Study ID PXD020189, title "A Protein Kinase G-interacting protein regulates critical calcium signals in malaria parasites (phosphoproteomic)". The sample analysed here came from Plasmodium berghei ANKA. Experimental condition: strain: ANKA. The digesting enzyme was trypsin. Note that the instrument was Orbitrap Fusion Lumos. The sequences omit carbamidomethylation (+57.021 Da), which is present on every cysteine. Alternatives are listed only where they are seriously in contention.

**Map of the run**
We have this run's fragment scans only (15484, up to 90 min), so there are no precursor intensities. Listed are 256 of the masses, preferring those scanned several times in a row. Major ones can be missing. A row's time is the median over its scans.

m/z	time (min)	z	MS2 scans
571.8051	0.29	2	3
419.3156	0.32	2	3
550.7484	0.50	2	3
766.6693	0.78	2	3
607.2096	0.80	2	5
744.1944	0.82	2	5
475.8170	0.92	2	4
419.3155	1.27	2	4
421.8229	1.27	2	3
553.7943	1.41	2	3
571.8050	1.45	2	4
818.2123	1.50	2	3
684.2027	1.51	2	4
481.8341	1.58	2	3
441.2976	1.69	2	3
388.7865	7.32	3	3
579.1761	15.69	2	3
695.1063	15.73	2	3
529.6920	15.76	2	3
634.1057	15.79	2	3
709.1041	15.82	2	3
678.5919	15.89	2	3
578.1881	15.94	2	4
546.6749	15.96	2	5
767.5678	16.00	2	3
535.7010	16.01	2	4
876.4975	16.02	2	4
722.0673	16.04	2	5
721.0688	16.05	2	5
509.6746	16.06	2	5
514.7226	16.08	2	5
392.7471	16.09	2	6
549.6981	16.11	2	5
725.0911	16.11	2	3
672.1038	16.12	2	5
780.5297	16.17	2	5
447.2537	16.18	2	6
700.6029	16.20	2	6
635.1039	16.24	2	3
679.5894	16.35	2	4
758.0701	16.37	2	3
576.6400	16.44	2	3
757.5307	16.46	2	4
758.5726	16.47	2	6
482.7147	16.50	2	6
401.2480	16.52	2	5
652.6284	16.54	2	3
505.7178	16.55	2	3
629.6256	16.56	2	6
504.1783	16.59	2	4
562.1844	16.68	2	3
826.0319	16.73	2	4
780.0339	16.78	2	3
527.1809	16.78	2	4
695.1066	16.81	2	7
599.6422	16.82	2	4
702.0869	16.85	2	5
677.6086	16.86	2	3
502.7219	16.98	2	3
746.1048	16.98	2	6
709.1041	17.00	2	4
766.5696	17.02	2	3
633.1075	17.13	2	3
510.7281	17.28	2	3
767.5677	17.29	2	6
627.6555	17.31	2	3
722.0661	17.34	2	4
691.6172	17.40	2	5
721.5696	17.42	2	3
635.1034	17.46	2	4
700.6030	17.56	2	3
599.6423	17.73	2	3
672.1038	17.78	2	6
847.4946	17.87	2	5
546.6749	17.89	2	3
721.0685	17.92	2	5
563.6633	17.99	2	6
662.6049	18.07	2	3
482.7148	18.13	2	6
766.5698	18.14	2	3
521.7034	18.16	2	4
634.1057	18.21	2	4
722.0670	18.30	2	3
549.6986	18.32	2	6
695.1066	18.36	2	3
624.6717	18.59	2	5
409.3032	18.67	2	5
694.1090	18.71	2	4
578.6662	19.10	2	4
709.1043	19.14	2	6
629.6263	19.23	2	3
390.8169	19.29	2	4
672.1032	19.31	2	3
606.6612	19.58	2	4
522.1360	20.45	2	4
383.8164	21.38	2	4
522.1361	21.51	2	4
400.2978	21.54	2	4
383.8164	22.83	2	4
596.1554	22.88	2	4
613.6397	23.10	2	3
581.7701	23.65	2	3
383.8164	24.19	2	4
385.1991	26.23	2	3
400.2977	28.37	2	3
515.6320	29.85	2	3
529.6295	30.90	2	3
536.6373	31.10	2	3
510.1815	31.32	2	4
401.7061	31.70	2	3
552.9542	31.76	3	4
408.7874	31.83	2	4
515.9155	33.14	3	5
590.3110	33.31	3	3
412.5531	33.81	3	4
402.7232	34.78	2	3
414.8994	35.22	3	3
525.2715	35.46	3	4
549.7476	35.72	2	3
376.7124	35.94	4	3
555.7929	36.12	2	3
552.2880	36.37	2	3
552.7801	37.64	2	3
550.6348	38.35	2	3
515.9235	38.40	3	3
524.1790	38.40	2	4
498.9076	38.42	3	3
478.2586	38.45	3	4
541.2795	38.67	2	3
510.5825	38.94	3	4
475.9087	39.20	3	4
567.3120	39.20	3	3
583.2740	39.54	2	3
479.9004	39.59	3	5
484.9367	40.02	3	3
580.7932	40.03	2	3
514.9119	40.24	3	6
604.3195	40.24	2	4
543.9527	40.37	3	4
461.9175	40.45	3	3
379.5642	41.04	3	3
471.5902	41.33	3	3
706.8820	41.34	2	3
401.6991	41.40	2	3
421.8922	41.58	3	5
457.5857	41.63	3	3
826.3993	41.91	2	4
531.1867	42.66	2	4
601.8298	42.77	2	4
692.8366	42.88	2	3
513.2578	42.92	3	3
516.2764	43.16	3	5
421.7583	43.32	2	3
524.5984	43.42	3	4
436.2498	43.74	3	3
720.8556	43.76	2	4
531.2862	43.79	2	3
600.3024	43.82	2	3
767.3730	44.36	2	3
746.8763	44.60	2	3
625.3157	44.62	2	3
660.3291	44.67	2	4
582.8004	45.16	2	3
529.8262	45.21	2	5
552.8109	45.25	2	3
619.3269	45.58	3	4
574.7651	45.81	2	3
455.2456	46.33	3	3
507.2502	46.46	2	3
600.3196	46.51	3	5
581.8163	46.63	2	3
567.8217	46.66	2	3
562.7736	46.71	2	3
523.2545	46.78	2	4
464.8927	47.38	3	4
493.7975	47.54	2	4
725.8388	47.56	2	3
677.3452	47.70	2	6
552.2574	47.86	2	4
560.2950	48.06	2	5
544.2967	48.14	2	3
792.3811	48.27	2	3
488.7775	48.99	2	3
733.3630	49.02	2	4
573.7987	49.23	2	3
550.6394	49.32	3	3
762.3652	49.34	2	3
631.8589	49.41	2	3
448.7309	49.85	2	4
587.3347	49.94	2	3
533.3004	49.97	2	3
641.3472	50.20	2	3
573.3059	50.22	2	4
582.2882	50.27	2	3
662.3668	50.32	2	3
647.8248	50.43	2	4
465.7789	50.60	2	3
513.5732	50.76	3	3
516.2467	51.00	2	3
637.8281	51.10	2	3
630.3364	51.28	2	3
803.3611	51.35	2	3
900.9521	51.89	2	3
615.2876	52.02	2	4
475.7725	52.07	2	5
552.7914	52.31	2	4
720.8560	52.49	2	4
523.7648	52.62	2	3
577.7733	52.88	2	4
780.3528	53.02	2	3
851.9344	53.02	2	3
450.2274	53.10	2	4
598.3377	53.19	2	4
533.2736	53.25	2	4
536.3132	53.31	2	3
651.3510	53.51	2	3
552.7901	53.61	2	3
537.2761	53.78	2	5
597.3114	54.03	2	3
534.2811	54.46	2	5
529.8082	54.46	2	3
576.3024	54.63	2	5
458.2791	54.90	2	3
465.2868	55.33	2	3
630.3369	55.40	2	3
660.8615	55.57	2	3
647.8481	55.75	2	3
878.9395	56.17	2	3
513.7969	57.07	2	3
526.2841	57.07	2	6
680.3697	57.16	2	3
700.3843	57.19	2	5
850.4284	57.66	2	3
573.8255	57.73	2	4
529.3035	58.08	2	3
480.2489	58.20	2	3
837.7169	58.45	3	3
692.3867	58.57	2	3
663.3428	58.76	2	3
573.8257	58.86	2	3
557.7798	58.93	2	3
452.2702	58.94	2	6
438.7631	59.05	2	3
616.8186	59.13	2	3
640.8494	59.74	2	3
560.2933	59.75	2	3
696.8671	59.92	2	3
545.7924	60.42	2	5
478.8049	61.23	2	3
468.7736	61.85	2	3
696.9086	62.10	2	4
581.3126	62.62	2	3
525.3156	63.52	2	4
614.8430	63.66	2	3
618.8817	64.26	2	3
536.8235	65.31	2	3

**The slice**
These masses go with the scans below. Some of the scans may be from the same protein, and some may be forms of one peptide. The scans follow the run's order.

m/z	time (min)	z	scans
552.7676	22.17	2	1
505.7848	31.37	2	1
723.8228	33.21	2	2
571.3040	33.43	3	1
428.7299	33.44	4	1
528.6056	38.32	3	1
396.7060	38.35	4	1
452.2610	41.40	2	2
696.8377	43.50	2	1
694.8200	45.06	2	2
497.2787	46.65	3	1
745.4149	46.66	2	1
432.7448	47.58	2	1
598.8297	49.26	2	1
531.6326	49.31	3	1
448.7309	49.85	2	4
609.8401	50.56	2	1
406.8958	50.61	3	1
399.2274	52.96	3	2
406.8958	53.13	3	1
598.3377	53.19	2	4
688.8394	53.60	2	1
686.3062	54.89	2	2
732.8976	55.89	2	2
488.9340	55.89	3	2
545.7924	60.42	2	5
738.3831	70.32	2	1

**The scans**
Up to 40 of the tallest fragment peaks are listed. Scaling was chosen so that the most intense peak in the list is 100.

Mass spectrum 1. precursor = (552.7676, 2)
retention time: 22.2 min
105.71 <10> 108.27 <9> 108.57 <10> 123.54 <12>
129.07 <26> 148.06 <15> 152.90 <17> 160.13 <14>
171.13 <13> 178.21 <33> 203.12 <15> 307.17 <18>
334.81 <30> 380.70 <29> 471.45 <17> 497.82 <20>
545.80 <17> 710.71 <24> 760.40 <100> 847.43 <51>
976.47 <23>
Interpreted peaks:
  760.40 y7
  380.70 y7(2+)
  847.43 y8 +S
  976.47 y9 +E
  129.07 b2 +GA
Candidates:
* GAESPNSTSVR (prob. 90%)
Protein: LCCL domain-containing protein (PBANKA_1300700, A0A509API0)

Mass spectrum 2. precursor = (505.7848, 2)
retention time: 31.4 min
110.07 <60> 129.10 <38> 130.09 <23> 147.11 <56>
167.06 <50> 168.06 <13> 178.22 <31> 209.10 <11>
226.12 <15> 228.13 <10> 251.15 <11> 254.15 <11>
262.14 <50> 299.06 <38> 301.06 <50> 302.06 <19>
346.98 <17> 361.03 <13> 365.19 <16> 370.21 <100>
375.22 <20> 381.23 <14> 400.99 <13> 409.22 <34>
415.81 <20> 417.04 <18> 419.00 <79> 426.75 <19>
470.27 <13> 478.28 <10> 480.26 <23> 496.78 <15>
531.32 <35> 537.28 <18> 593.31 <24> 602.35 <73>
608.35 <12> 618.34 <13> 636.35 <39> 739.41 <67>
Interpreted peaks:
  147.11 y1 +K
  262.14 y2 +D
  375.22 y3 +I
  531.32 y5 +GV
  602.35 y6 +A
  739.41 y7 +H
  370.21 y7(2+)
  426.75 y8(2+) +I
  470.27 y9(2+) +S
  409.22 b4
  480.26 b5 +A
  537.28 b6 +G
  636.35 b7 +V
  129.10 y1-H2O
  130.09 y1-NH3
  254.15 b3-H2O
  618.34 b7-H2O
  381.23 a4
  608.35 a7
  496.78 precursor-H2O(2+)
  209.10 internal HA
  228.13 internal AGV
  251.15 internal IH
  365.19 internal HAGV
  110.07 H immonium
Candidates:
* ASIHAGVIDK (prob. 99%)
Protein: LCCL domain-containing protein (PBANKA_1300700, A0A509API0)

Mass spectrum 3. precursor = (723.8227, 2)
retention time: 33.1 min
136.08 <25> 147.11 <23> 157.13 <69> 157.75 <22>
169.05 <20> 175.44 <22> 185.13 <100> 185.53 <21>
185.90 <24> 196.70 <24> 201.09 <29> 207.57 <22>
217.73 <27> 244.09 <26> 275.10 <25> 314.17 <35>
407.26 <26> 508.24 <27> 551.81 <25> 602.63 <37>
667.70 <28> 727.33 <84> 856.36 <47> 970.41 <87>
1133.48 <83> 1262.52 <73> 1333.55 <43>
Interpreted peaks:
  147.11 y1 +K
  727.33 y6
  856.36 y7 +E
  970.41 y8 +N
  1133.48 y9 +Y
  1262.52 y10 +E
  1333.55 y11 +A
  185.13 b2 +IA
  314.17 b3 +E
  508.24 y4-H2O
  157.13 a2
  201.09 internal AE
  244.09 internal NE
  136.08 Y immonium
Candidates:
* IAEYNESNESYK (prob. 99%)
Protein: LCCL domain-containing protein (PBANKA_1300700, A0A509API0)

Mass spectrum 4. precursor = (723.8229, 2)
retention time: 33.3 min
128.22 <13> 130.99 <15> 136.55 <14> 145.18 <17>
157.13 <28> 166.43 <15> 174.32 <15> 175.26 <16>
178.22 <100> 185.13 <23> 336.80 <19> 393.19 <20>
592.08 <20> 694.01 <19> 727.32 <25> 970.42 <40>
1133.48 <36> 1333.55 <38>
The same precursor as scan 3 and at about the same time. Recurring here: scan 3's b2, y6, y8, y9 and y11.
Interpreted peaks:
  727.32 y6
  970.42 y8 +NE
  1133.48 y9 +Y
  1333.55 y11 +AE
  185.13 b2 +IA
  157.13 a2
Candidates:
* IAEYNESNESYK (prob. 90%)
Protein: LCCL domain-containing protein (PBANKA_1300700, A0A509API0)

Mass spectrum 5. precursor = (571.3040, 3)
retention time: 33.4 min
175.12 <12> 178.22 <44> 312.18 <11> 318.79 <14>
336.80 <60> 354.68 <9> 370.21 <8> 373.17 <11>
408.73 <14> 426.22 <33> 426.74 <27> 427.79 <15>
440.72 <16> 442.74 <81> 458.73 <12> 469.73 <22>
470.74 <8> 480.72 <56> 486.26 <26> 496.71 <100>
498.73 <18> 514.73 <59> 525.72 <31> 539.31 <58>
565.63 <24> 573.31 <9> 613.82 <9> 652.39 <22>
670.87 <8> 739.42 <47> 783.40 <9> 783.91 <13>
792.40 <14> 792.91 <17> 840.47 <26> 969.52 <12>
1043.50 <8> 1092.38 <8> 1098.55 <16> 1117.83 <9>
Interpreted peaks:
  175.12 y1 +R
  312.18 y2 +H
  426.22 y3 +N
  539.31 y4 +I
  652.39 y5 +I
  739.42 y6 +S
  370.21 y6(2+)
  840.47 y7 +T
  969.52 y8 +E
  1098.55 y9 +E
  792.40 y13(2+)
  373.17 b3 +KED
  486.26 b4 +I
  783.40 y13-H2O(2+)
  1043.50 b9-NH3
  565.63 precursor-NH3(3+)
  783.91 y13-H2O(2+) M+1
  792.91 y13(2+) M+1
Candidates:
* KEDIKEETSIINHR (prob. 99%)
Protein: LCCL domain-containing protein (PBANKA_1300700, A0A509API0)

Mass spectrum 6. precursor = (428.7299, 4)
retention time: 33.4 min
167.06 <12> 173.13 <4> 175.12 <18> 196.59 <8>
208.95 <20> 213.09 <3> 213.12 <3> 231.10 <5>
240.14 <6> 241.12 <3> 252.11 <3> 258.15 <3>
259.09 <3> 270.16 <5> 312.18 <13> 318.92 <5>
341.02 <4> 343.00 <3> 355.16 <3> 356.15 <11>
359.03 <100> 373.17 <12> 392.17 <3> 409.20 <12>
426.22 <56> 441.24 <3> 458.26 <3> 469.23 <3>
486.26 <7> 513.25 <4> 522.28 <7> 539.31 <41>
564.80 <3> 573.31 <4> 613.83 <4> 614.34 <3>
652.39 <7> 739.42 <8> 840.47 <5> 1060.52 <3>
Same neutral mass as scan 5, at another charge and at about the same time. Recurring here: that scan's b4, y1, y2, y3, y4, y5, y6 and y7.
Interpreted peaks:
  175.12 y1 +R
  312.18 y2 +H
  426.22 y3 +N
  539.31 y4 +I
  270.16 y4(2+)
  652.39 y5 +I
  739.42 y6 +S
  840.47 y7 +T
  613.83 y10(2+) +KEE
  258.15 b2 +KE
  373.17 b3 +D
  486.26 b4 +I
  1060.52 b9
  409.20 y3-NH3
  522.28 y4-NH3
  240.14 b2-H2O
  241.12 b2-NH3
  355.16 b3-H2O
  356.15 b3-NH3
  469.23 b4-NH3
  458.26 a4
  213.09 internal ET-H2O
  231.10 internal ET
  252.11 internal NH
  259.09 internal EE
Candidates:
* KEDIKEETSIINHR (prob. 99%)
Protein: LCCL domain-containing protein (PBANKA_1300700, A0A509API0)

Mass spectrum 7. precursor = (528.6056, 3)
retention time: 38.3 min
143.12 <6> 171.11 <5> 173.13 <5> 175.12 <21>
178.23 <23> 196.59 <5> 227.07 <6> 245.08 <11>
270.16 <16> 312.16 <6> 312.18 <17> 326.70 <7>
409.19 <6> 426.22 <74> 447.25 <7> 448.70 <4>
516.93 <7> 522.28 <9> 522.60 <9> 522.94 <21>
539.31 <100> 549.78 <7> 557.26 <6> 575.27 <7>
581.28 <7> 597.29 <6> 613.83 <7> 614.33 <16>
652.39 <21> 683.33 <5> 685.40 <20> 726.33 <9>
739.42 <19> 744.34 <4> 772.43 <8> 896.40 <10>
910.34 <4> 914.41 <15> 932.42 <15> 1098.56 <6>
Against scan 5, this peptide measures about 128.10 Da lighter. Shared peaks include that scan's y1, y2, y3, y4, y5, y6 and y9. Shifted by that mass: that scan's b3 to 245.08 (b2 here).
Interpreted peaks:
  175.12 y1 +R
  312.18 y2 +H
  426.22 y3 +N
  539.31 y4 +I
  270.16 y4(2+)
  652.39 y5 +I
  326.70 y5(2+)
  739.42 y6 +S
  1098.56 y9 +EET
  549.78 y9(2+)
  613.83 y10(2+) +K
  447.25 y11(3+) +I
  245.08 b2 +ED
  744.34 b6
  932.42 b8 +TS
  409.19 y3-NH3
  522.28 y4-NH3
  227.07 b2-H2O
  597.29 b5-H2O
  726.33 b6-H2O
  914.41 b8-H2O
  522.60 precursor-H2O(3+)
Candidates:
* EDIKEETSIINHR (prob. 99%)
Protein: LCCL domain-containing protein (PBANKA_1300700, A0A509API0)

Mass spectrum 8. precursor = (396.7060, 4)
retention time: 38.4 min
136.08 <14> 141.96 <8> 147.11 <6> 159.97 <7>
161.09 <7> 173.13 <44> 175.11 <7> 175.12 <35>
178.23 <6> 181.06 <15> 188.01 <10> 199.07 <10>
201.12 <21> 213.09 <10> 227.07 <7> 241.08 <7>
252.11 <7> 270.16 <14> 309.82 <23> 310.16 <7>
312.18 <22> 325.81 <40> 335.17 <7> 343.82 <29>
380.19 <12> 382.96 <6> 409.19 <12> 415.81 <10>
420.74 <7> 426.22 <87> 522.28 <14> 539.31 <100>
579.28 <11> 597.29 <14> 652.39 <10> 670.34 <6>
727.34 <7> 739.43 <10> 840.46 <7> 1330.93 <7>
Same neutral mass as scan 7, in a different charge state and at about the same time. The peaks in common include that scan's y1, y2, y3, y4, y4(2+), y5 and y6.
Interpreted peaks:
  175.12 y1 +R
  312.18 y2 +H
  426.22 y3 +N
  539.31 y4 +I
  270.16 y4(2+)
  652.39 y5 +I
  739.43 y6 +S
  420.74 y7(2+) +T
  409.19 y3-NH3
  522.28 y4-NH3
  227.07 b2-H2O
  597.29 b5-H2O
  173.13 internal SI-CO
  201.12 internal SI
  252.11 internal NH
Candidates:
* EDIKEETSIINHR (prob. 99%)
Protein: LCCL domain-containing protein (PBANKA_1300700, A0A509API0)

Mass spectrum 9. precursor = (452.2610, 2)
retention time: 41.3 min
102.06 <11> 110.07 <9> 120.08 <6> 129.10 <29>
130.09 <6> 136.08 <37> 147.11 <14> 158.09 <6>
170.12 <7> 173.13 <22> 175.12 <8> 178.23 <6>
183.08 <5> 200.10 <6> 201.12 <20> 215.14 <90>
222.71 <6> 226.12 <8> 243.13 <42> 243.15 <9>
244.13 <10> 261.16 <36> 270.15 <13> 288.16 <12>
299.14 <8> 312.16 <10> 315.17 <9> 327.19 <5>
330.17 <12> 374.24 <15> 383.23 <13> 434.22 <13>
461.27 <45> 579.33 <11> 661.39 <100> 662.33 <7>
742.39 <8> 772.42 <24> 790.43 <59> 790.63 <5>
Interpreted peaks:
  147.11 y1 +K
  261.16 y2 +N
  374.24 y3 +L
  461.27 y4 +S
  661.39 y6 +SI
  790.43 y7 +E
  243.13 b2 +IE
  330.17 b3 +S
  129.10 y1-H2O
  130.09 y1-NH3
  243.15 y2-H2O
  244.13 y2-NH3
  772.42 y7-H2O
  312.16 b3-H2O
  215.14 a2
  173.13 internal SI-CO
  201.12 internal SI
  270.15 internal SIS-H2O
  288.16 internal SIS
  315.17 internal SLN
  102.06 E immonium
Candidates:
* IESISLNK (prob. 99%)
Protein: LCCL domain-containing protein (PBANKA_1300700, A0A509API0)

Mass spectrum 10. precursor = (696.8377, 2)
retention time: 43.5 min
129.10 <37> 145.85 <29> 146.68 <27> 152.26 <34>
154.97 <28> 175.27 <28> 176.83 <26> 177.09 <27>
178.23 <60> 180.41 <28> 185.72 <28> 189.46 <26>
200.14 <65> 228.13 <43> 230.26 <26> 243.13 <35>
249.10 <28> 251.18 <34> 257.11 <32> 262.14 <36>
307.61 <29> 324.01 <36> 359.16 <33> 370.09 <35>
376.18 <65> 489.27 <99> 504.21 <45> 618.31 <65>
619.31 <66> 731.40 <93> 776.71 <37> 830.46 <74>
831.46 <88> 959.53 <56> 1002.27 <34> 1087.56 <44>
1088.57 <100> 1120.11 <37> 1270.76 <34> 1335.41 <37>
Interpreted peaks:
  262.14 y2 +DK
  376.18 y3 +N
  489.27 y4 +L
  618.31 y5 +E
  731.40 y6 +I
  830.46 y7 +V
  1087.56 y9 +EQ
  129.10 y1-H2O
  359.16 y3-NH3
  504.21 internal M[Oxidation]EQV
Candidates:
* ASM[Oxidation]EQVIELNDK (prob. 99%)
Protein: LCCL domain-containing protein (PBANKA_1300700, A0A509API0)

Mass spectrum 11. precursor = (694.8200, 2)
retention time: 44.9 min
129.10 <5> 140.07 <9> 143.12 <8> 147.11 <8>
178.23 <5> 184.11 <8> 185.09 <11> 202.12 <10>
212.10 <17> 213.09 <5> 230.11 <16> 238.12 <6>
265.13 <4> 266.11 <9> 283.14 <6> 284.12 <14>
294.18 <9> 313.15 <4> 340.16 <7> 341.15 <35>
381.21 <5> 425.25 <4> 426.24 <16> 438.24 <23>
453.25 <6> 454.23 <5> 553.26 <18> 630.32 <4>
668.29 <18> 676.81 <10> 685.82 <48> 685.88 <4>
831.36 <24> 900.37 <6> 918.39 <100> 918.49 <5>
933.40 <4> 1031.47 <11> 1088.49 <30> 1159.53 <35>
Interpreted peaks:
  147.11 y1 +K
  294.18 y2 +F
  381.21 y3 +S
  438.24 y4 +G
  553.26 y5 +D
  668.29 y6 +D
  831.36 y7 +Y
  918.39 y8 +S
  1031.47 y9 +I
  1088.49 y10 +G
  1159.53 y11 +A
  230.11 b2 +QT
  129.10 y1-H2O
  900.37 y8-H2O
  212.10 b2-H2O
  213.09 b2-NH3
  283.14 b3-H2O
  284.12 b3-NH3
  340.16 b4-H2O
  341.15 b4-NH3
  453.25 b5-H2O
  454.23 b5-NH3
  933.40 b9-H2O
  202.12 a2
  685.82 precursor-H2O(2+)
Candidates:
* QTAGISYDDGSFK (prob. 99%)
Protein: LCCL domain-containing protein (PBANKA_1300700, A0A509API0)

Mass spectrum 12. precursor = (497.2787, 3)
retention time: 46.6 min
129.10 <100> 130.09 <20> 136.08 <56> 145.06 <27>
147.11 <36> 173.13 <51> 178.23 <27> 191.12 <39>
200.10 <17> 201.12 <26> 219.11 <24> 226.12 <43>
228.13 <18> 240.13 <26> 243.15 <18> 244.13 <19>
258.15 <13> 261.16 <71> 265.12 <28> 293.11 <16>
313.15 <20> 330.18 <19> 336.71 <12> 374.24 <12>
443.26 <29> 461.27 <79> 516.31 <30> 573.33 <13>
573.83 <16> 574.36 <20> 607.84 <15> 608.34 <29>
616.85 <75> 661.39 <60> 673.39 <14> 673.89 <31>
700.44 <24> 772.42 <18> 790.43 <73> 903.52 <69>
Relative to scan 9, the neutral mass is about 586.31 Da heavier. The peaks in common include scan 9's y1, y2, y3, y4, y6 and y7.
Interpreted peaks:
  147.11 y1 +K
  261.16 y2 +N
  374.24 y3 +L
  461.27 y4 +S
  574.36 y5 +I
  661.39 y6 +S
  790.43 y7 +E
  903.52 y8 +I
  516.31 y9(2+) +K
  573.33 y10(2+) +N
  616.85 y11(2+) +S
  673.39 y12(2+) +I
  145.06 b2 +GS
  258.15 b3 +I
  129.10 y1-H2O
  130.09 y1-NH3
  243.15 y2-H2O
  244.13 y2-NH3
  443.26 y4-H2O
  772.42 y7-H2O
  607.84 y11-H2O(2+)
  608.34 y11-NH3(2+)
  240.13 b3-H2O
  173.13 internal SI-CO
  201.12 internal SI
  228.13 internal LN
  330.18 internal SNK
  573.83 y10(2+) M+1
Candidates:
* GSISNKIESISLNK (prob. 99%)
Protein: LCCL domain-containing protein (PBANKA_1300700, A0A509API0)

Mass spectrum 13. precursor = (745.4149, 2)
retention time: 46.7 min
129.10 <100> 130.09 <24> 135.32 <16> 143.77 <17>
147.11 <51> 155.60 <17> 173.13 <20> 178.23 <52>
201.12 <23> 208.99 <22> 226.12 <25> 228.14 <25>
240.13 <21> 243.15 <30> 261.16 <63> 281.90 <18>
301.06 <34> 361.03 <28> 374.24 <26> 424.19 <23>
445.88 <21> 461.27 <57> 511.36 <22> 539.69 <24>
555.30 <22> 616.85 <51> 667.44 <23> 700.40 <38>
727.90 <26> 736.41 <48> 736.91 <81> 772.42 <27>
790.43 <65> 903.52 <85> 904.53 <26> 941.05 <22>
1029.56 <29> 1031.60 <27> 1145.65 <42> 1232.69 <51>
Same neutral mass as scan 12, at another charge and at about the same time. Recurring here: scan 12's y1, y2, y3, y4, y7, y8 and y11(2+).
Interpreted peaks:
  147.11 y1 +K
  261.16 y2 +N
  374.24 y3 +L
  461.27 y4 +S
  790.43 y7 +ESI
  903.52 y8 +I
  1031.60 y9 +K
  1145.65 y10 +N
  1232.69 y11 +S
  616.85 y11(2+)
  700.40 b7
  1029.56 b10 +ESI
  129.10 y1-H2O
  130.09 y1-NH3
  243.15 y2-H2O
  772.42 y7-H2O
  240.13 b3-H2O
  736.41 precursor-H2O(2+)
  736.91 precursor-NH3(2+)
  173.13 internal SI-CO
  201.12 internal SI
  228.14 internal LN
Candidates:
* GSISNKIESISLNK (prob. 99%)
Protein: LCCL domain-containing protein (PBANKA_1300700, A0A509API0)

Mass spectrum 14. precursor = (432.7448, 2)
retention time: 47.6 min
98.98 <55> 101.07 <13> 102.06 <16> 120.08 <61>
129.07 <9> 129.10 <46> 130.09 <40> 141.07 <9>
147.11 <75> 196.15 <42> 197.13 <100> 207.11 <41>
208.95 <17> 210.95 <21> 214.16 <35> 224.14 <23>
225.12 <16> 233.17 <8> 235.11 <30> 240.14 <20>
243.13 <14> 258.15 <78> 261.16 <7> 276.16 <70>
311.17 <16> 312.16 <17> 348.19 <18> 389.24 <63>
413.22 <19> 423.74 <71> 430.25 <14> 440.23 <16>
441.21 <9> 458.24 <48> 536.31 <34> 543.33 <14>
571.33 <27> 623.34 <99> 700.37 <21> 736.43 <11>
Interpreted peaks:
  147.11 y1 +K
  276.16 y2 +E
  389.24 y3 +I
  536.31 y4 +F
  623.34 y5 +S
  736.43 y6 +L
  129.10 y1-H2O
  130.09 y1-NH3
  258.15 y2-H2O
  224.14 b2-H2O
  225.12 b2-NH3
  311.17 b3-H2O
  312.16 b3-NH3
  458.24 b4-H2O
  571.33 b5-H2O
  700.37 b6-H2O
  101.07 a1
  214.16 a2
  423.74 precursor-H2O(2+)
  207.11 internal SF-CO
  233.17 internal FI-CO
  235.11 internal SF
  243.13 internal IE
  261.16 internal FI
  348.19 internal LSF
  102.06 E immonium
  120.08 F immonium
Candidates:
* QLSFIEK (prob. 99%)
Protein: LCCL domain-containing protein (PBANKA_1300700, A0A509API0)

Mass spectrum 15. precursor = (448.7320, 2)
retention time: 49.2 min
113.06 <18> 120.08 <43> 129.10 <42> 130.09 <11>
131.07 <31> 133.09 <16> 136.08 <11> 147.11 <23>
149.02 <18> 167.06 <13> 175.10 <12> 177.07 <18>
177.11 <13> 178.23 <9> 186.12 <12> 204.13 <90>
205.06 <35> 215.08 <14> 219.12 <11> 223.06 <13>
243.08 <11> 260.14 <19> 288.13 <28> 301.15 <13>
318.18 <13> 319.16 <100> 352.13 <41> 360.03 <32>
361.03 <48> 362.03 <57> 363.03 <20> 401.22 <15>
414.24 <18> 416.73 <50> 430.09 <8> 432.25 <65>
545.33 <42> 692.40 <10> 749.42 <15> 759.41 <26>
Interpreted peaks:
  147.11 y1 +K
  204.13 y2 +G
  319.16 y3 +N[Deamidated]
  432.25 y4 +L
  545.33 y5 +I
  692.40 y6 +F
  749.42 y7 +G
  205.06 b2 +M[Oxidation]G
  352.13 b3 +F
  129.10 y1-H2O
  130.09 y1-NH3
  186.12 y2-H2O
  301.15 y3-H2O
  414.24 y4-H2O
  288.13 b3-CH4SO
  401.22 b4-CH4SO
  177.07 a2
  416.73 precursor-CH4SO(2+)
  318.18 internal GFI
  120.08 F immonium
Candidates:
* M[Oxidation]GFILN[Deamidated]GK (prob. 99%)
Protein: LCCL domain-containing protein (PBANKA_1300700, A0A509API0)

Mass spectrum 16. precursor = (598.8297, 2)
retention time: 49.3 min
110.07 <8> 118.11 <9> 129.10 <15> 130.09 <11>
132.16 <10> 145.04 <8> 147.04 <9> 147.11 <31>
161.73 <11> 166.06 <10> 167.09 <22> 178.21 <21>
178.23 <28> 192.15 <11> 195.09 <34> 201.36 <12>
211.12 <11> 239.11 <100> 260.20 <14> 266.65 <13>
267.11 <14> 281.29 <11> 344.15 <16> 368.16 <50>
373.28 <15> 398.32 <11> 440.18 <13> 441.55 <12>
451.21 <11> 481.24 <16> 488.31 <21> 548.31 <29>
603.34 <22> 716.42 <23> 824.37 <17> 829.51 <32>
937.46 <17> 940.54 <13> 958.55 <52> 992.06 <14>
Interpreted peaks:
  147.11 y1 +K
  260.20 y2 +L
  373.28 y3 +L
  488.31 y4 +D
  603.34 y5 +N[Deamidated]
  716.42 y6 +I
  829.51 y7 +I
  958.55 y8 +E
  548.31 y9(2+) +H
  239.11 b2 +TH
  368.16 b3 +E
  481.24 b4 +I
  824.37 b7 +IN[Deamidated]D
  937.46 b8 +L
  129.10 y1-H2O
  130.09 y1-NH3
  940.54 y8-H2O
  211.12 a2
  267.11 internal HE
  344.15 internal IN[Deamidated]D
  110.07 H immonium
Candidates:
* THEIIN[Deamidated]DLLK (prob. 99%)
Protein: LCCL domain-containing protein (PBANKA_1300700, A0A509API0)

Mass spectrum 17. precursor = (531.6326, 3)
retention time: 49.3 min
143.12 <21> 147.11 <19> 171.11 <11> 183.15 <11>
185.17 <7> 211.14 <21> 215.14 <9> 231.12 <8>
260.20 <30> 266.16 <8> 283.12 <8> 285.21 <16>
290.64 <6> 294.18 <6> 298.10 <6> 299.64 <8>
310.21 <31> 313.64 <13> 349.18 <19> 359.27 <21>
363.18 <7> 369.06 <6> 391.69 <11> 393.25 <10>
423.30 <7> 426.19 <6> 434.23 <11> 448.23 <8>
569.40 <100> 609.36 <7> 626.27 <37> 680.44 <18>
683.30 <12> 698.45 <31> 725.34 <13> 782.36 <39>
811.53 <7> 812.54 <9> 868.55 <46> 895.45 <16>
Interpreted peaks:
  147.11 y1 +K
  260.20 y2 +L
  359.27 y3 +V
  569.40 y5 +PL
  285.21 y5(2+)
  698.45 y6 +E
  811.53 y7 +L
  868.55 y8 +G
  266.16 b2 +KH
  426.19 b3 +C
  626.27 b5 +AE
  313.64 b5(2+)
  725.34 b6 +V
  363.18 b6(2+)
  782.36 b7 +G
  391.69 b7(2+)
  895.45 b8 +L
  448.23 b8(2+)
  680.44 y6-H2O
  143.12 internal GL-CO
  171.11 internal GL
  183.15 internal PL-CO
  211.14 internal PL
  298.10 internal HC
  310.21 internal PLV
  423.30 internal PLVL
Candidates:
* KHCAEVGLEPLVLK (prob. 99%)
Protein: LCCL domain-containing protein (PBANKA_1300700, A0A509API0)

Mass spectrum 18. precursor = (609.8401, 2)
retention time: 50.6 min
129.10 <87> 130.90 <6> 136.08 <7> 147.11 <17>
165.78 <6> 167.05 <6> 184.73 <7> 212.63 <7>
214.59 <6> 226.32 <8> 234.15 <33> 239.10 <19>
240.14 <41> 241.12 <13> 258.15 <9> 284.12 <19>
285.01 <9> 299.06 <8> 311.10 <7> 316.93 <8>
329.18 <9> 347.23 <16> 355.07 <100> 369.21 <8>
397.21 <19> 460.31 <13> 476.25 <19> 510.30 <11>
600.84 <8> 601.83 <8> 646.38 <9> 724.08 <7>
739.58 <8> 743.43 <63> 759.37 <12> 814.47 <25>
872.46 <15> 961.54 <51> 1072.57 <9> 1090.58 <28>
Interpreted peaks:
  147.11 y1 +K
  234.15 y2 +S
  347.23 y3 +L
  460.31 y4 +I
  646.38 y6 +AD
  743.43 y7 +P
  814.47 y8 +A
  961.54 y9 +F
  1090.58 y10 +E
  258.15 b2 +KE
  476.25 b4 +FA
  759.37 b7 +PAD
  872.46 b8 +I
  1072.57 b10 +LS
  129.10 y1-H2O
  240.14 b2-H2O
  241.12 b2-NH3
  600.84 precursor-H2O(2+)
  284.12 internal PAD
  397.21 internal PADI
  510.30 internal PADIL
Candidates:
* KEFAPADILSK (prob. 99%)
Protein: LCCL domain-containing protein (PBANKA_1300700, A0A509API0)

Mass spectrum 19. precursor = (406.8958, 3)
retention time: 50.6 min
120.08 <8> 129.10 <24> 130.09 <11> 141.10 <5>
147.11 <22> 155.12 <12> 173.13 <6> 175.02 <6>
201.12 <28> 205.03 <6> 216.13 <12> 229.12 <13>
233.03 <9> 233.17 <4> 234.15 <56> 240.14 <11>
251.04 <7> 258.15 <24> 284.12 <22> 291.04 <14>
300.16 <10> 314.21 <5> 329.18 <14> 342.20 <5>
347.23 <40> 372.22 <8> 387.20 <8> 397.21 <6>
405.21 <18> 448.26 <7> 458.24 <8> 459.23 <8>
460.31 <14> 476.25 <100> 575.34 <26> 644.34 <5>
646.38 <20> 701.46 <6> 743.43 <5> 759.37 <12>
Same neutral mass as scan 18, in a different charge state and at about the same time. Shared peaks include scan 18's b4, b7, y1, y2, y3, y4, y6 and y7.
Interpreted peaks:
  147.11 y1 +K
  234.15 y2 +S
  347.23 y3 +L
  460.31 y4 +I
  575.34 y5 +D
  646.38 y6 +A
  743.43 y7 +P
  372.22 y7(2+)
  258.15 b2 +KE
  405.21 b3 +F
  476.25 b4 +A
  644.34 b6 +PA
  759.37 b7 +D
  129.10 y1-H2O
  130.09 y1-NH3
  216.13 y2-H2O
  240.14 b2-H2O
  387.20 b3-H2O
  458.24 b4-H2O
  459.23 b4-NH3
  448.26 a4
  173.13 internal LS-CO
  201.12 internal LS
  229.12 internal DI
  284.12 internal PAD
  300.16 internal ADI
  314.21 internal ILS
  342.20 internal DIL
  397.21 internal PADI
  120.08 F immonium
Candidates:
* KEFAPADILSK (prob. 99%)
Protein: LCCL domain-containing protein (PBANKA_1300700, A0A509API0)

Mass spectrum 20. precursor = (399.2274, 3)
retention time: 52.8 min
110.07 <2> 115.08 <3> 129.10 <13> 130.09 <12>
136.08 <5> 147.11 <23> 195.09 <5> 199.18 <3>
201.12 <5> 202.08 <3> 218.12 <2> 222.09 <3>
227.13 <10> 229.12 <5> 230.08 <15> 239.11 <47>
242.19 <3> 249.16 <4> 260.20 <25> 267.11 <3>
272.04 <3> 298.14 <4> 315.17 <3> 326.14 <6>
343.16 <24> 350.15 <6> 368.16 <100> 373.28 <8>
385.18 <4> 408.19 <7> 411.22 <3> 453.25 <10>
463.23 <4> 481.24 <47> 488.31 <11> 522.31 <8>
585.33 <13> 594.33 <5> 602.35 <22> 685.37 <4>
Against scan 16, this peptide measures about 0.98 Da lighter. The peaks in common include that scan's b2, b3, b4, y1, y2, y3 and y4. Moved by the same mass: that scan's y5 to 602.35.
Interpreted peaks:
  147.11 y1 +K
  260.20 y2 +L
  373.28 y3 +L
  488.31 y4 +D
  602.35 y5 +N
  239.11 b2 +TH
  368.16 b3 +E
  481.24 b4 +I
  594.33 b5 +I
  129.10 y1-H2O
  130.09 y1-NH3
  242.19 y2-H2O
  585.33 y5-NH3
  350.15 b3-H2O
  463.23 b4-H2O
  453.25 a4
  201.12 internal DL-CO
  202.08 internal ND-CO
  229.12 internal DL
  230.08 internal ND
  267.11 internal HE
  343.16 internal IND
  110.07 H immonium
Candidates:
* THEIINDLLK (prob. 99%)
Protein: LCCL domain-containing protein (PBANKA_1300700, A0A509API0)

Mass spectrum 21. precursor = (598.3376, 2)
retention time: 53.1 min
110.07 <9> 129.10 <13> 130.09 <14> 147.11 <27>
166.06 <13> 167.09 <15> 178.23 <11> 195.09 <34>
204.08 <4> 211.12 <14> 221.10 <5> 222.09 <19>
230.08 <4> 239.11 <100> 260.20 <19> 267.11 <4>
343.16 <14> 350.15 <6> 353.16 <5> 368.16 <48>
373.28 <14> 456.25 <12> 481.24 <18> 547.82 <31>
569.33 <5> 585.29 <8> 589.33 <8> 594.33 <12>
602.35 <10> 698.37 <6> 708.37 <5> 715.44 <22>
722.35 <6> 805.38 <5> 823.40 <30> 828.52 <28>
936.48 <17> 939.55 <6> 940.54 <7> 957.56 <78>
Same neutral mass as scan 20, at another charge and at about the same time. Shared peaks include that scan's b2, b3, b4, b5, y1, y2, y3 and y5.
Interpreted peaks:
  147.11 y1 +K
  260.20 y2 +L
  373.28 y3 +L
  602.35 y5 +ND
  715.44 y6 +I
  828.52 y7 +I
  957.56 y8 +E
  547.82 y9(2+) +H
  239.11 b2 +TH
  368.16 b3 +E
  481.24 b4 +I
  594.33 b5 +I
  708.37 b6 +N
  823.40 b7 +D
  936.48 b8 +L
  129.10 y1-H2O
  130.09 y1-NH3
  939.55 y8-H2O
  940.54 y8-NH3
  221.10 b2-H2O
  350.15 b3-H2O
  805.38 b7-H2O
  211.12 a2
  589.33 precursor-H2O(2+)
  230.08 internal ND
  267.11 internal HE
  343.16 internal IND
  456.25 internal IIND
  110.07 H immonium
Candidates:
* THEIINDLLK (prob. 99%)
Protein: LCCL domain-containing protein (PBANKA_1300700, A0A509API0)

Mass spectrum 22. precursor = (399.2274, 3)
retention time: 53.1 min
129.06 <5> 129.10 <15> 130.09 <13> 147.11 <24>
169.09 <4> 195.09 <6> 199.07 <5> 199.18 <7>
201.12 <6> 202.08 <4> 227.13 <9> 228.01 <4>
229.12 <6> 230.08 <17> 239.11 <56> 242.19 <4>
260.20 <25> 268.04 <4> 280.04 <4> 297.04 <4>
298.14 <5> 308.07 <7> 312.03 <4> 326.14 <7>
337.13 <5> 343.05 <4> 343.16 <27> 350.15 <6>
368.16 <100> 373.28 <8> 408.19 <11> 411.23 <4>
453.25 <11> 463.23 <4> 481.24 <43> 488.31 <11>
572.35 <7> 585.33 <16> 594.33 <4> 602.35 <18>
The same precursor as scan 20 and at about the same time. The peaks in common include scan 20's b3, b4, b5, y1, y2, y3, y4 and y5.
Interpreted peaks:
  147.11 y1 +K
  260.20 y2 +L
  373.28 y3 +L
  488.31 y4 +D
  602.35 y5 +N
  239.11 b2 +TH
  368.16 b3 +E
  481.24 b4 +I
  594.33 b5 +I
  129.10 y1-H2O
  130.09 y1-NH3
  242.19 y2-H2O
  585.33 y5-NH3
  350.15 b3-H2O
  463.23 b4-H2O
  453.25 a4
  201.12 internal DL-CO
  202.08 internal ND-CO
  229.12 internal DL
  230.08 internal ND
  343.16 internal IND
Candidates:
* THEIINDLLK (prob. 99%)
Protein: LCCL domain-containing protein (PBANKA_1300700, A0A509API0)

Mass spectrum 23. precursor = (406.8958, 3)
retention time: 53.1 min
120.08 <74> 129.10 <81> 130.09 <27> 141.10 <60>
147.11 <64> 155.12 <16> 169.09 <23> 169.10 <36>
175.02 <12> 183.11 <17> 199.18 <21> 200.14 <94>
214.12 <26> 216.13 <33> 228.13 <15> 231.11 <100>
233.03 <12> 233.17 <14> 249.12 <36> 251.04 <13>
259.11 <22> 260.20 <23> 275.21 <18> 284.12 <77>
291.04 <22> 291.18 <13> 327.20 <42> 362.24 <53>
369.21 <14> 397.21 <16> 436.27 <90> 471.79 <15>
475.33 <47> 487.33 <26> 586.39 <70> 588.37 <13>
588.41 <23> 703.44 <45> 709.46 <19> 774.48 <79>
Interpreted peaks:
  147.11 y1 +K
  275.21 y2 +K
  362.24 y3 +S
  475.33 y4 +L
  588.41 y5 +I
  703.44 y6 +D
  774.48 y7 +A
  436.27 y8(2+) +P
  291.18 y8(3+)
  471.79 y9(2+) +A
  129.10 y1-H2O
  130.09 y1-NH3
  259.11 b2-H2O
  249.12 a2
  284.12 internal PAD
  397.21 internal PADI
  120.08 F immonium
Candidates:
* EFAPADILSKK (prob. 99%)
Protein: LCCL domain-containing protein (PBANKA_1300700, A0A509API0)

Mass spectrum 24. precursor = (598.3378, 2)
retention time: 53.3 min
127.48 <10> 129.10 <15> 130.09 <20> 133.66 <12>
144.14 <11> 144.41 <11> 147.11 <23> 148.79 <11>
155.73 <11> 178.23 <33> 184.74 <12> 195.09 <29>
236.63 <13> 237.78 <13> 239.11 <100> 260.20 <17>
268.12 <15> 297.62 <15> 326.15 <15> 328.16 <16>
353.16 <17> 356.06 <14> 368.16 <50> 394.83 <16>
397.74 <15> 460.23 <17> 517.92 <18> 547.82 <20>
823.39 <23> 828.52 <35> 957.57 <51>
Same precursor as scan 21 and at about the same time. Recurring here: that scan's b2, b3, b7, y1, y2, y7, y8 and y9(2+).
Interpreted peaks:
  147.11 y1 +K
  260.20 y2 +L
  828.52 y7
  957.57 y8 +E
  547.82 y9(2+) +H
  239.11 b2 +TH
  368.16 b3 +E
  823.39 b7
  129.10 y1-H2O
  130.09 y1-NH3
  460.23 b8-NH3(2+)
Candidates:
* THEIINDLLK (prob. 99%)
Protein: LCCL domain-containing protein (PBANKA_1300700, A0A509API0)

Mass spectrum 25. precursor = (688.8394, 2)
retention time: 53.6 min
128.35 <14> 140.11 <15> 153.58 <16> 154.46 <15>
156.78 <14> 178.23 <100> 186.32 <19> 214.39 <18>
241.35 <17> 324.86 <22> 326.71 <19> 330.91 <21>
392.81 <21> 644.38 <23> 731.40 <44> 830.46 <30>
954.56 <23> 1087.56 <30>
Against scan 10, the neutral mass is about 16.00 Da lighter. The peaks in common include scan 10's y6, y7 and y9.
Interpreted peaks:
  731.40 y6
  830.46 y7 +V
  1087.56 y9 +EQ
Candidates:
* ASMEQVIELNDK (prob. 90%)
Protein: LCCL domain-containing protein (PBANKA_1300700, A0A509API0)

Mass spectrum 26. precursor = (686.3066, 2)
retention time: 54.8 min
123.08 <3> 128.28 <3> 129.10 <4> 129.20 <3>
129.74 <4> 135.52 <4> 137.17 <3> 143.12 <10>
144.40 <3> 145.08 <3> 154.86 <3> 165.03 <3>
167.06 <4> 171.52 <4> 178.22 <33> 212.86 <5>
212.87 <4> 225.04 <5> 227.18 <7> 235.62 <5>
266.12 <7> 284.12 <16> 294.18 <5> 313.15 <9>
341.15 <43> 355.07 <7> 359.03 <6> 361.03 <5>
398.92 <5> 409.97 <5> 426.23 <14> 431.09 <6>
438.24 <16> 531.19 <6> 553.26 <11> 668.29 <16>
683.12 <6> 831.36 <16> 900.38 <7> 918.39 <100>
Compared with scan 11, this peptide measures about 17.03 Da lighter. Recurring here: scan 11's y2, y4, y5, y6, y7 and y8.
Interpreted peaks:
  294.18 y2 +FK
  438.24 y4 +GS
  553.26 y5 +D
  668.29 y6 +D
  831.36 y7 +Y
  918.39 y8 +S
  284.12 b3 +[Gln->pyro-Glu]-QTA
  341.15 b4 +G
  129.10 y1-H2O
  900.38 y8-H2O
  266.12 b3-H2O
  313.15 a4
Candidates:
* [Gln->pyro-Glu]-QTAGISYDDGSFK (prob. 99%)
Protein: LCCL domain-containing protein (PBANKA_1300700, A0A509API0)

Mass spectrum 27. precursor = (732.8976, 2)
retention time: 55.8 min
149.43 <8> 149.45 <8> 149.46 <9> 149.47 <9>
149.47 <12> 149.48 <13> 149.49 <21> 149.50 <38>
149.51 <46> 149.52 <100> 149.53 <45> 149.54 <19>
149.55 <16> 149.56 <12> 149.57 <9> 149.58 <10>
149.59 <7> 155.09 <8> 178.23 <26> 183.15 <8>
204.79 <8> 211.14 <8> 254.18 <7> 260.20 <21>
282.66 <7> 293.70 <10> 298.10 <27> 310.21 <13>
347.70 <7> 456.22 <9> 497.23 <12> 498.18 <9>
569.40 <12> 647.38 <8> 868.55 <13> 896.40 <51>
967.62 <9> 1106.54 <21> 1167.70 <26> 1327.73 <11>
Compared with scan 17, the neutral mass is about 128.10 Da lighter. Shared peaks include scan 17's y2, y5 and y8. Moved by the same mass: scan 17's b3 to 298.10 (b2 here), b5 to 498.18 (b4 here).
Interpreted peaks:
  260.20 y2 +LK
  569.40 y5 +PLV
  868.55 y8 +GLE
  967.62 y9 +V
  1167.70 y11 +AE
  1327.73 y12 +C
  298.10 b2 +HC
  498.18 b4 +AE
  896.40 b8
  497.23 b9(2+) +P
  1106.54 b10 +L
  310.21 internal PLV
Candidates:
* HCAEVGLEPLVLK (prob. 99%)
Protein: LCCL domain-containing protein (PBANKA_1300700, A0A509API0)

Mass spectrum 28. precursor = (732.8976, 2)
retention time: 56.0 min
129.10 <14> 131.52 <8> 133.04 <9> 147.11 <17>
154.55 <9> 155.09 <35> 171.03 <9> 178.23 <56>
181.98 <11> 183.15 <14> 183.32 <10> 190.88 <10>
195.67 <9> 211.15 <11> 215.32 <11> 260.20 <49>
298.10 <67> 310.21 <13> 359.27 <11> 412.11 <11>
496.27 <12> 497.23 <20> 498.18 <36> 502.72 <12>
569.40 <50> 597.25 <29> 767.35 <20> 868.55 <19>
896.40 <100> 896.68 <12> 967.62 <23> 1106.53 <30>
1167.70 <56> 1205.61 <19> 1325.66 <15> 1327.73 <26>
The same precursor as scan 27 and at about the same time. The peaks in common include scan 27's b9(2+), b10, y2, y5, y8, y9, y11 and y12.
Interpreted peaks:
  147.11 y1 +K
  260.20 y2 +L
  359.27 y3 +V
  569.40 y5 +PL
  868.55 y8 +GLE
  967.62 y9 +V
  1167.70 y11 +AE
  1327.73 y12 +C
  298.10 b2 +HC
  498.18 b4 +AE
  597.25 b5 +V
  767.35 b7 +GL
  896.40 b8 +E
  497.23 b9(2+) +P
  1106.53 b10 +L
  1205.61 b11 +V
  129.10 y1-H2O
  183.15 internal PL-CO
  211.15 internal PL
  310.21 internal PLV
  133.04 C(cam) immonium
Candidates:
* HCAEVGLEPLVLK (prob. 99%)
Protein: LCCL domain-containing protein (PBANKA_1300700, A0A509API0)

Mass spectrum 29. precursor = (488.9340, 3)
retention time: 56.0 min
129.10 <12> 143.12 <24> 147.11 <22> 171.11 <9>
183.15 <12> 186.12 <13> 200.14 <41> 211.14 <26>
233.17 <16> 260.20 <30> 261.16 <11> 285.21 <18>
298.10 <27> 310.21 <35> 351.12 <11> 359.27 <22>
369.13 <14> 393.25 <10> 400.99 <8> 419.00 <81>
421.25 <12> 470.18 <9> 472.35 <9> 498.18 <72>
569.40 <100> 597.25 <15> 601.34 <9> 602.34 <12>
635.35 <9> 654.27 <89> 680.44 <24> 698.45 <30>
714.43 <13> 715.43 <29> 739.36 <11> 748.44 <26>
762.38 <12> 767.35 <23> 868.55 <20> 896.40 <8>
The same neutral mass as scan 27, at another charge and at about the same time. Recurring here: that scan's b2, b4, b8, y2, y5 and y8.
Interpreted peaks:
  147.11 y1 +K
  260.20 y2 +L
  359.27 y3 +V
  472.35 y4 +L
  569.40 y5 +P
  285.21 y5(2+)
  698.45 y6 +E
  868.55 y8 +GL
  298.10 b2 +HC
  369.13 b3 +A
  498.18 b4 +E
  597.25 b5 +V
  654.27 b6 +G
  767.35 b7 +L
  896.40 b8 +E
  129.10 y1-H2O
  680.44 y6-H2O
  351.12 b3-H2O
  470.18 a4
  739.36 a7
  143.12 internal GL-CO
  171.11 internal GL
  183.15 internal PL-CO
  211.14 internal PL
  310.21 internal PLV
Candidates:
* HCAEVGLEPLVLK (prob. 99%)
Protein: LCCL domain-containing protein (PBANKA_1300700, A0A509API0)

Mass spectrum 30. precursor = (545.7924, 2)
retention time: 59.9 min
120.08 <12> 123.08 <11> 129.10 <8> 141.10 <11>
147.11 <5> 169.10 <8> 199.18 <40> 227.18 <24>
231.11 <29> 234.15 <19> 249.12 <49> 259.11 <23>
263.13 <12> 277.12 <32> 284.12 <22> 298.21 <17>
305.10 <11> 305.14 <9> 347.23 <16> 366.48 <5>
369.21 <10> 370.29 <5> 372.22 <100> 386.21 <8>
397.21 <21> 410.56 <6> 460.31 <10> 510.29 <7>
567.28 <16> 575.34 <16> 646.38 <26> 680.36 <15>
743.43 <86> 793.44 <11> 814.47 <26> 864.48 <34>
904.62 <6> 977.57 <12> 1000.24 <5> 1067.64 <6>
Relative to scan 19, this peptide measures about 128.10 Da lighter. Recurring here: scan 19's y1, y2, y3, y4, y5, y6, y7 and y7(2+). Shifted by that mass: that scan's b3 to 277.12 (b2 here).
Interpreted peaks:
  147.11 y1 +K
  234.15 y2 +S
  347.23 y3 +L
  460.31 y4 +I
  575.34 y5 +D
  646.38 y6 +A
  743.43 y7 +P
  372.22 y7(2+)
  814.47 y8 +A
  277.12 b2 +EF
  129.10 y1-H2O
  259.11 b2-H2O
  249.12 a2
  141.10 internal AP-CO
  169.10 internal AP
  199.18 internal IL-CO
  227.18 internal IL
  284.12 internal PAD
  397.21 internal PADI
  510.29 internal PADIL
  120.08 F immonium
Candidates:
* EFAPADILSK (prob. 99%)
Protein: LCCL domain-containing protein (PBANKA_1300700, A0A509API0)

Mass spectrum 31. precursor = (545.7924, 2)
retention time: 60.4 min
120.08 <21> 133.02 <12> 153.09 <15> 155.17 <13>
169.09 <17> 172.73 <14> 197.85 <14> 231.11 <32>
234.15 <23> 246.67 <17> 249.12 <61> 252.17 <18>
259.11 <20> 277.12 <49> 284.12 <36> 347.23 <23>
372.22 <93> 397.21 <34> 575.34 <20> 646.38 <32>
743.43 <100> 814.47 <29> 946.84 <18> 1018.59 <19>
The same precursor as scan 30. Recurring here: scan 30's b2, y2, y3, y5, y6, y7, y7(2+) and y8.
Interpreted peaks:
  234.15 y2 +SK
  347.23 y3 +L
  575.34 y5 +DI
  646.38 y6 +A
  743.43 y7 +P
  372.22 y7(2+)
  814.47 y8 +A
  277.12 b2 +EF
  259.11 b2-H2O
  249.12 a2
  284.12 internal PAD
  397.21 internal PADI
  120.08 F immonium
Candidates:
* EFAPADILSK (prob. 99%)
Protein: LCCL domain-containing protein (PBANKA_1300700, A0A509API0)

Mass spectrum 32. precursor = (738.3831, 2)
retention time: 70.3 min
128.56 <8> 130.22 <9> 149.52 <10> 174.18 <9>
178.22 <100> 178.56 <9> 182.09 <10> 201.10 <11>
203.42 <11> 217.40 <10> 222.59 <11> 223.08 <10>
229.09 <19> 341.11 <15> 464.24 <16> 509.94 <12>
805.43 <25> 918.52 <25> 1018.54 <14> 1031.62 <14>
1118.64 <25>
Interpreted peaks:
  464.24 y4
  805.43 y7 +DII
  918.52 y8 +L
  1118.64 y10 +SL
  229.09 b3 +GGN
  341.11 b4-NH3
  201.10 a3
Candidates:
* GGNESLLDIITSEK (prob. 90%)
Protein: LCCL domain-containing protein (PBANKA_1300700, A0A509API0)

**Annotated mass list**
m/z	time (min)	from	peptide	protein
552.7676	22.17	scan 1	GAESPNSTSVR	LCCL domain-containing protein (A0A509API0)
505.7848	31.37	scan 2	ASIHAGVIDK	LCCL domain-containing protein (A0A509API0)
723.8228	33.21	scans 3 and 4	IAEYNESNESYK	LCCL domain-containing protein (A0A509API0)
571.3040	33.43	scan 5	KEDIKEETSIINHR	LCCL domain-containing protein (A0A509API0)
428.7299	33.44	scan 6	KEDIKEETSIINHR	LCCL domain-containing protein (A0A509API0)
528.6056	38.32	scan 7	EDIKEETSIINHR	LCCL domain-containing protein (A0A509API0)
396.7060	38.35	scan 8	EDIKEETSIINHR	LCCL domain-containing protein (A0A509API0)
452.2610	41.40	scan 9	IESISLNK	LCCL domain-containing protein (A0A509API0)
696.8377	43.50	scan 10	ASM[Oxidation]EQVIELNDK	LCCL domain-containing protein (A0A509API0)
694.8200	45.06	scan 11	QTAGISYDDGSFK	LCCL domain-containing protein (A0A509API0)
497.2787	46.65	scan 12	GSISNKIESISLNK	LCCL domain-containing protein (A0A509API0)
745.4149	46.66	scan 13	GSISNKIESISLNK	LCCL domain-containing protein (A0A509API0)
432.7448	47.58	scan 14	QLSFIEK	LCCL domain-containing protein (A0A509API0)
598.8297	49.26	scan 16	THEIIN[Deamidated]DLLK	LCCL domain-containing protein (A0A509API0)
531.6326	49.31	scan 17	KHCAEVGLEPLVLK	LCCL domain-containing protein (A0A509API0)
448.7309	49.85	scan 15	M[Oxidation]GFILN[Deamidated]GK	LCCL domain-containing protein (A0A509API0)
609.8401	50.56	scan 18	KEFAPADILSK	LCCL domain-containing protein (A0A509API0)
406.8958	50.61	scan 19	KEFAPADILSK	LCCL domain-containing protein (A0A509API0)
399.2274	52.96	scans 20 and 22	THEIINDLLK	LCCL domain-containing protein (A0A509API0)
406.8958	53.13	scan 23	EFAPADILSKK	LCCL domain-containing protein (A0A509API0)
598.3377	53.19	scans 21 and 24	THEIINDLLK	LCCL domain-containing protein (A0A509API0)
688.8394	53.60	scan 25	ASMEQVIELNDK	LCCL domain-containing protein (A0A509API0)
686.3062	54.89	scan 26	[Gln->pyro-Glu]-QTAGISYDDGSFK	LCCL domain-containing protein (A0A509API0)
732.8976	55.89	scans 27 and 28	HCAEVGLEPLVLK	LCCL domain-containing protein (A0A509API0)
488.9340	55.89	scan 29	HCAEVGLEPLVLK	LCCL domain-containing protein (A0A509API0)
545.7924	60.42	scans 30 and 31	EFAPADILSK	LCCL domain-containing protein (A0A509API0)
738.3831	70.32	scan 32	GGNESLLDIITSEK	LCCL domain-containing protein (A0A509API0)

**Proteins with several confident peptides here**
- Scans 1, 2, 3, 4, 5, 6, 7, 8, 9, 10, 11, 12, 13, 14, 15, 16, 17, 18, 19, 20, 21, 22, 23, 24, 25, 26, 27, 28, 29, 30, 31 and 32: 18 peptides of LCCL domain-containing protein (PBANKA_1300700, A0A509API0). These scans cover residues 518-529, 627-640, 655-662, 700-723, 806-815, 833-874, 894-900, 913-934 and 963-974 of its 1615 residues.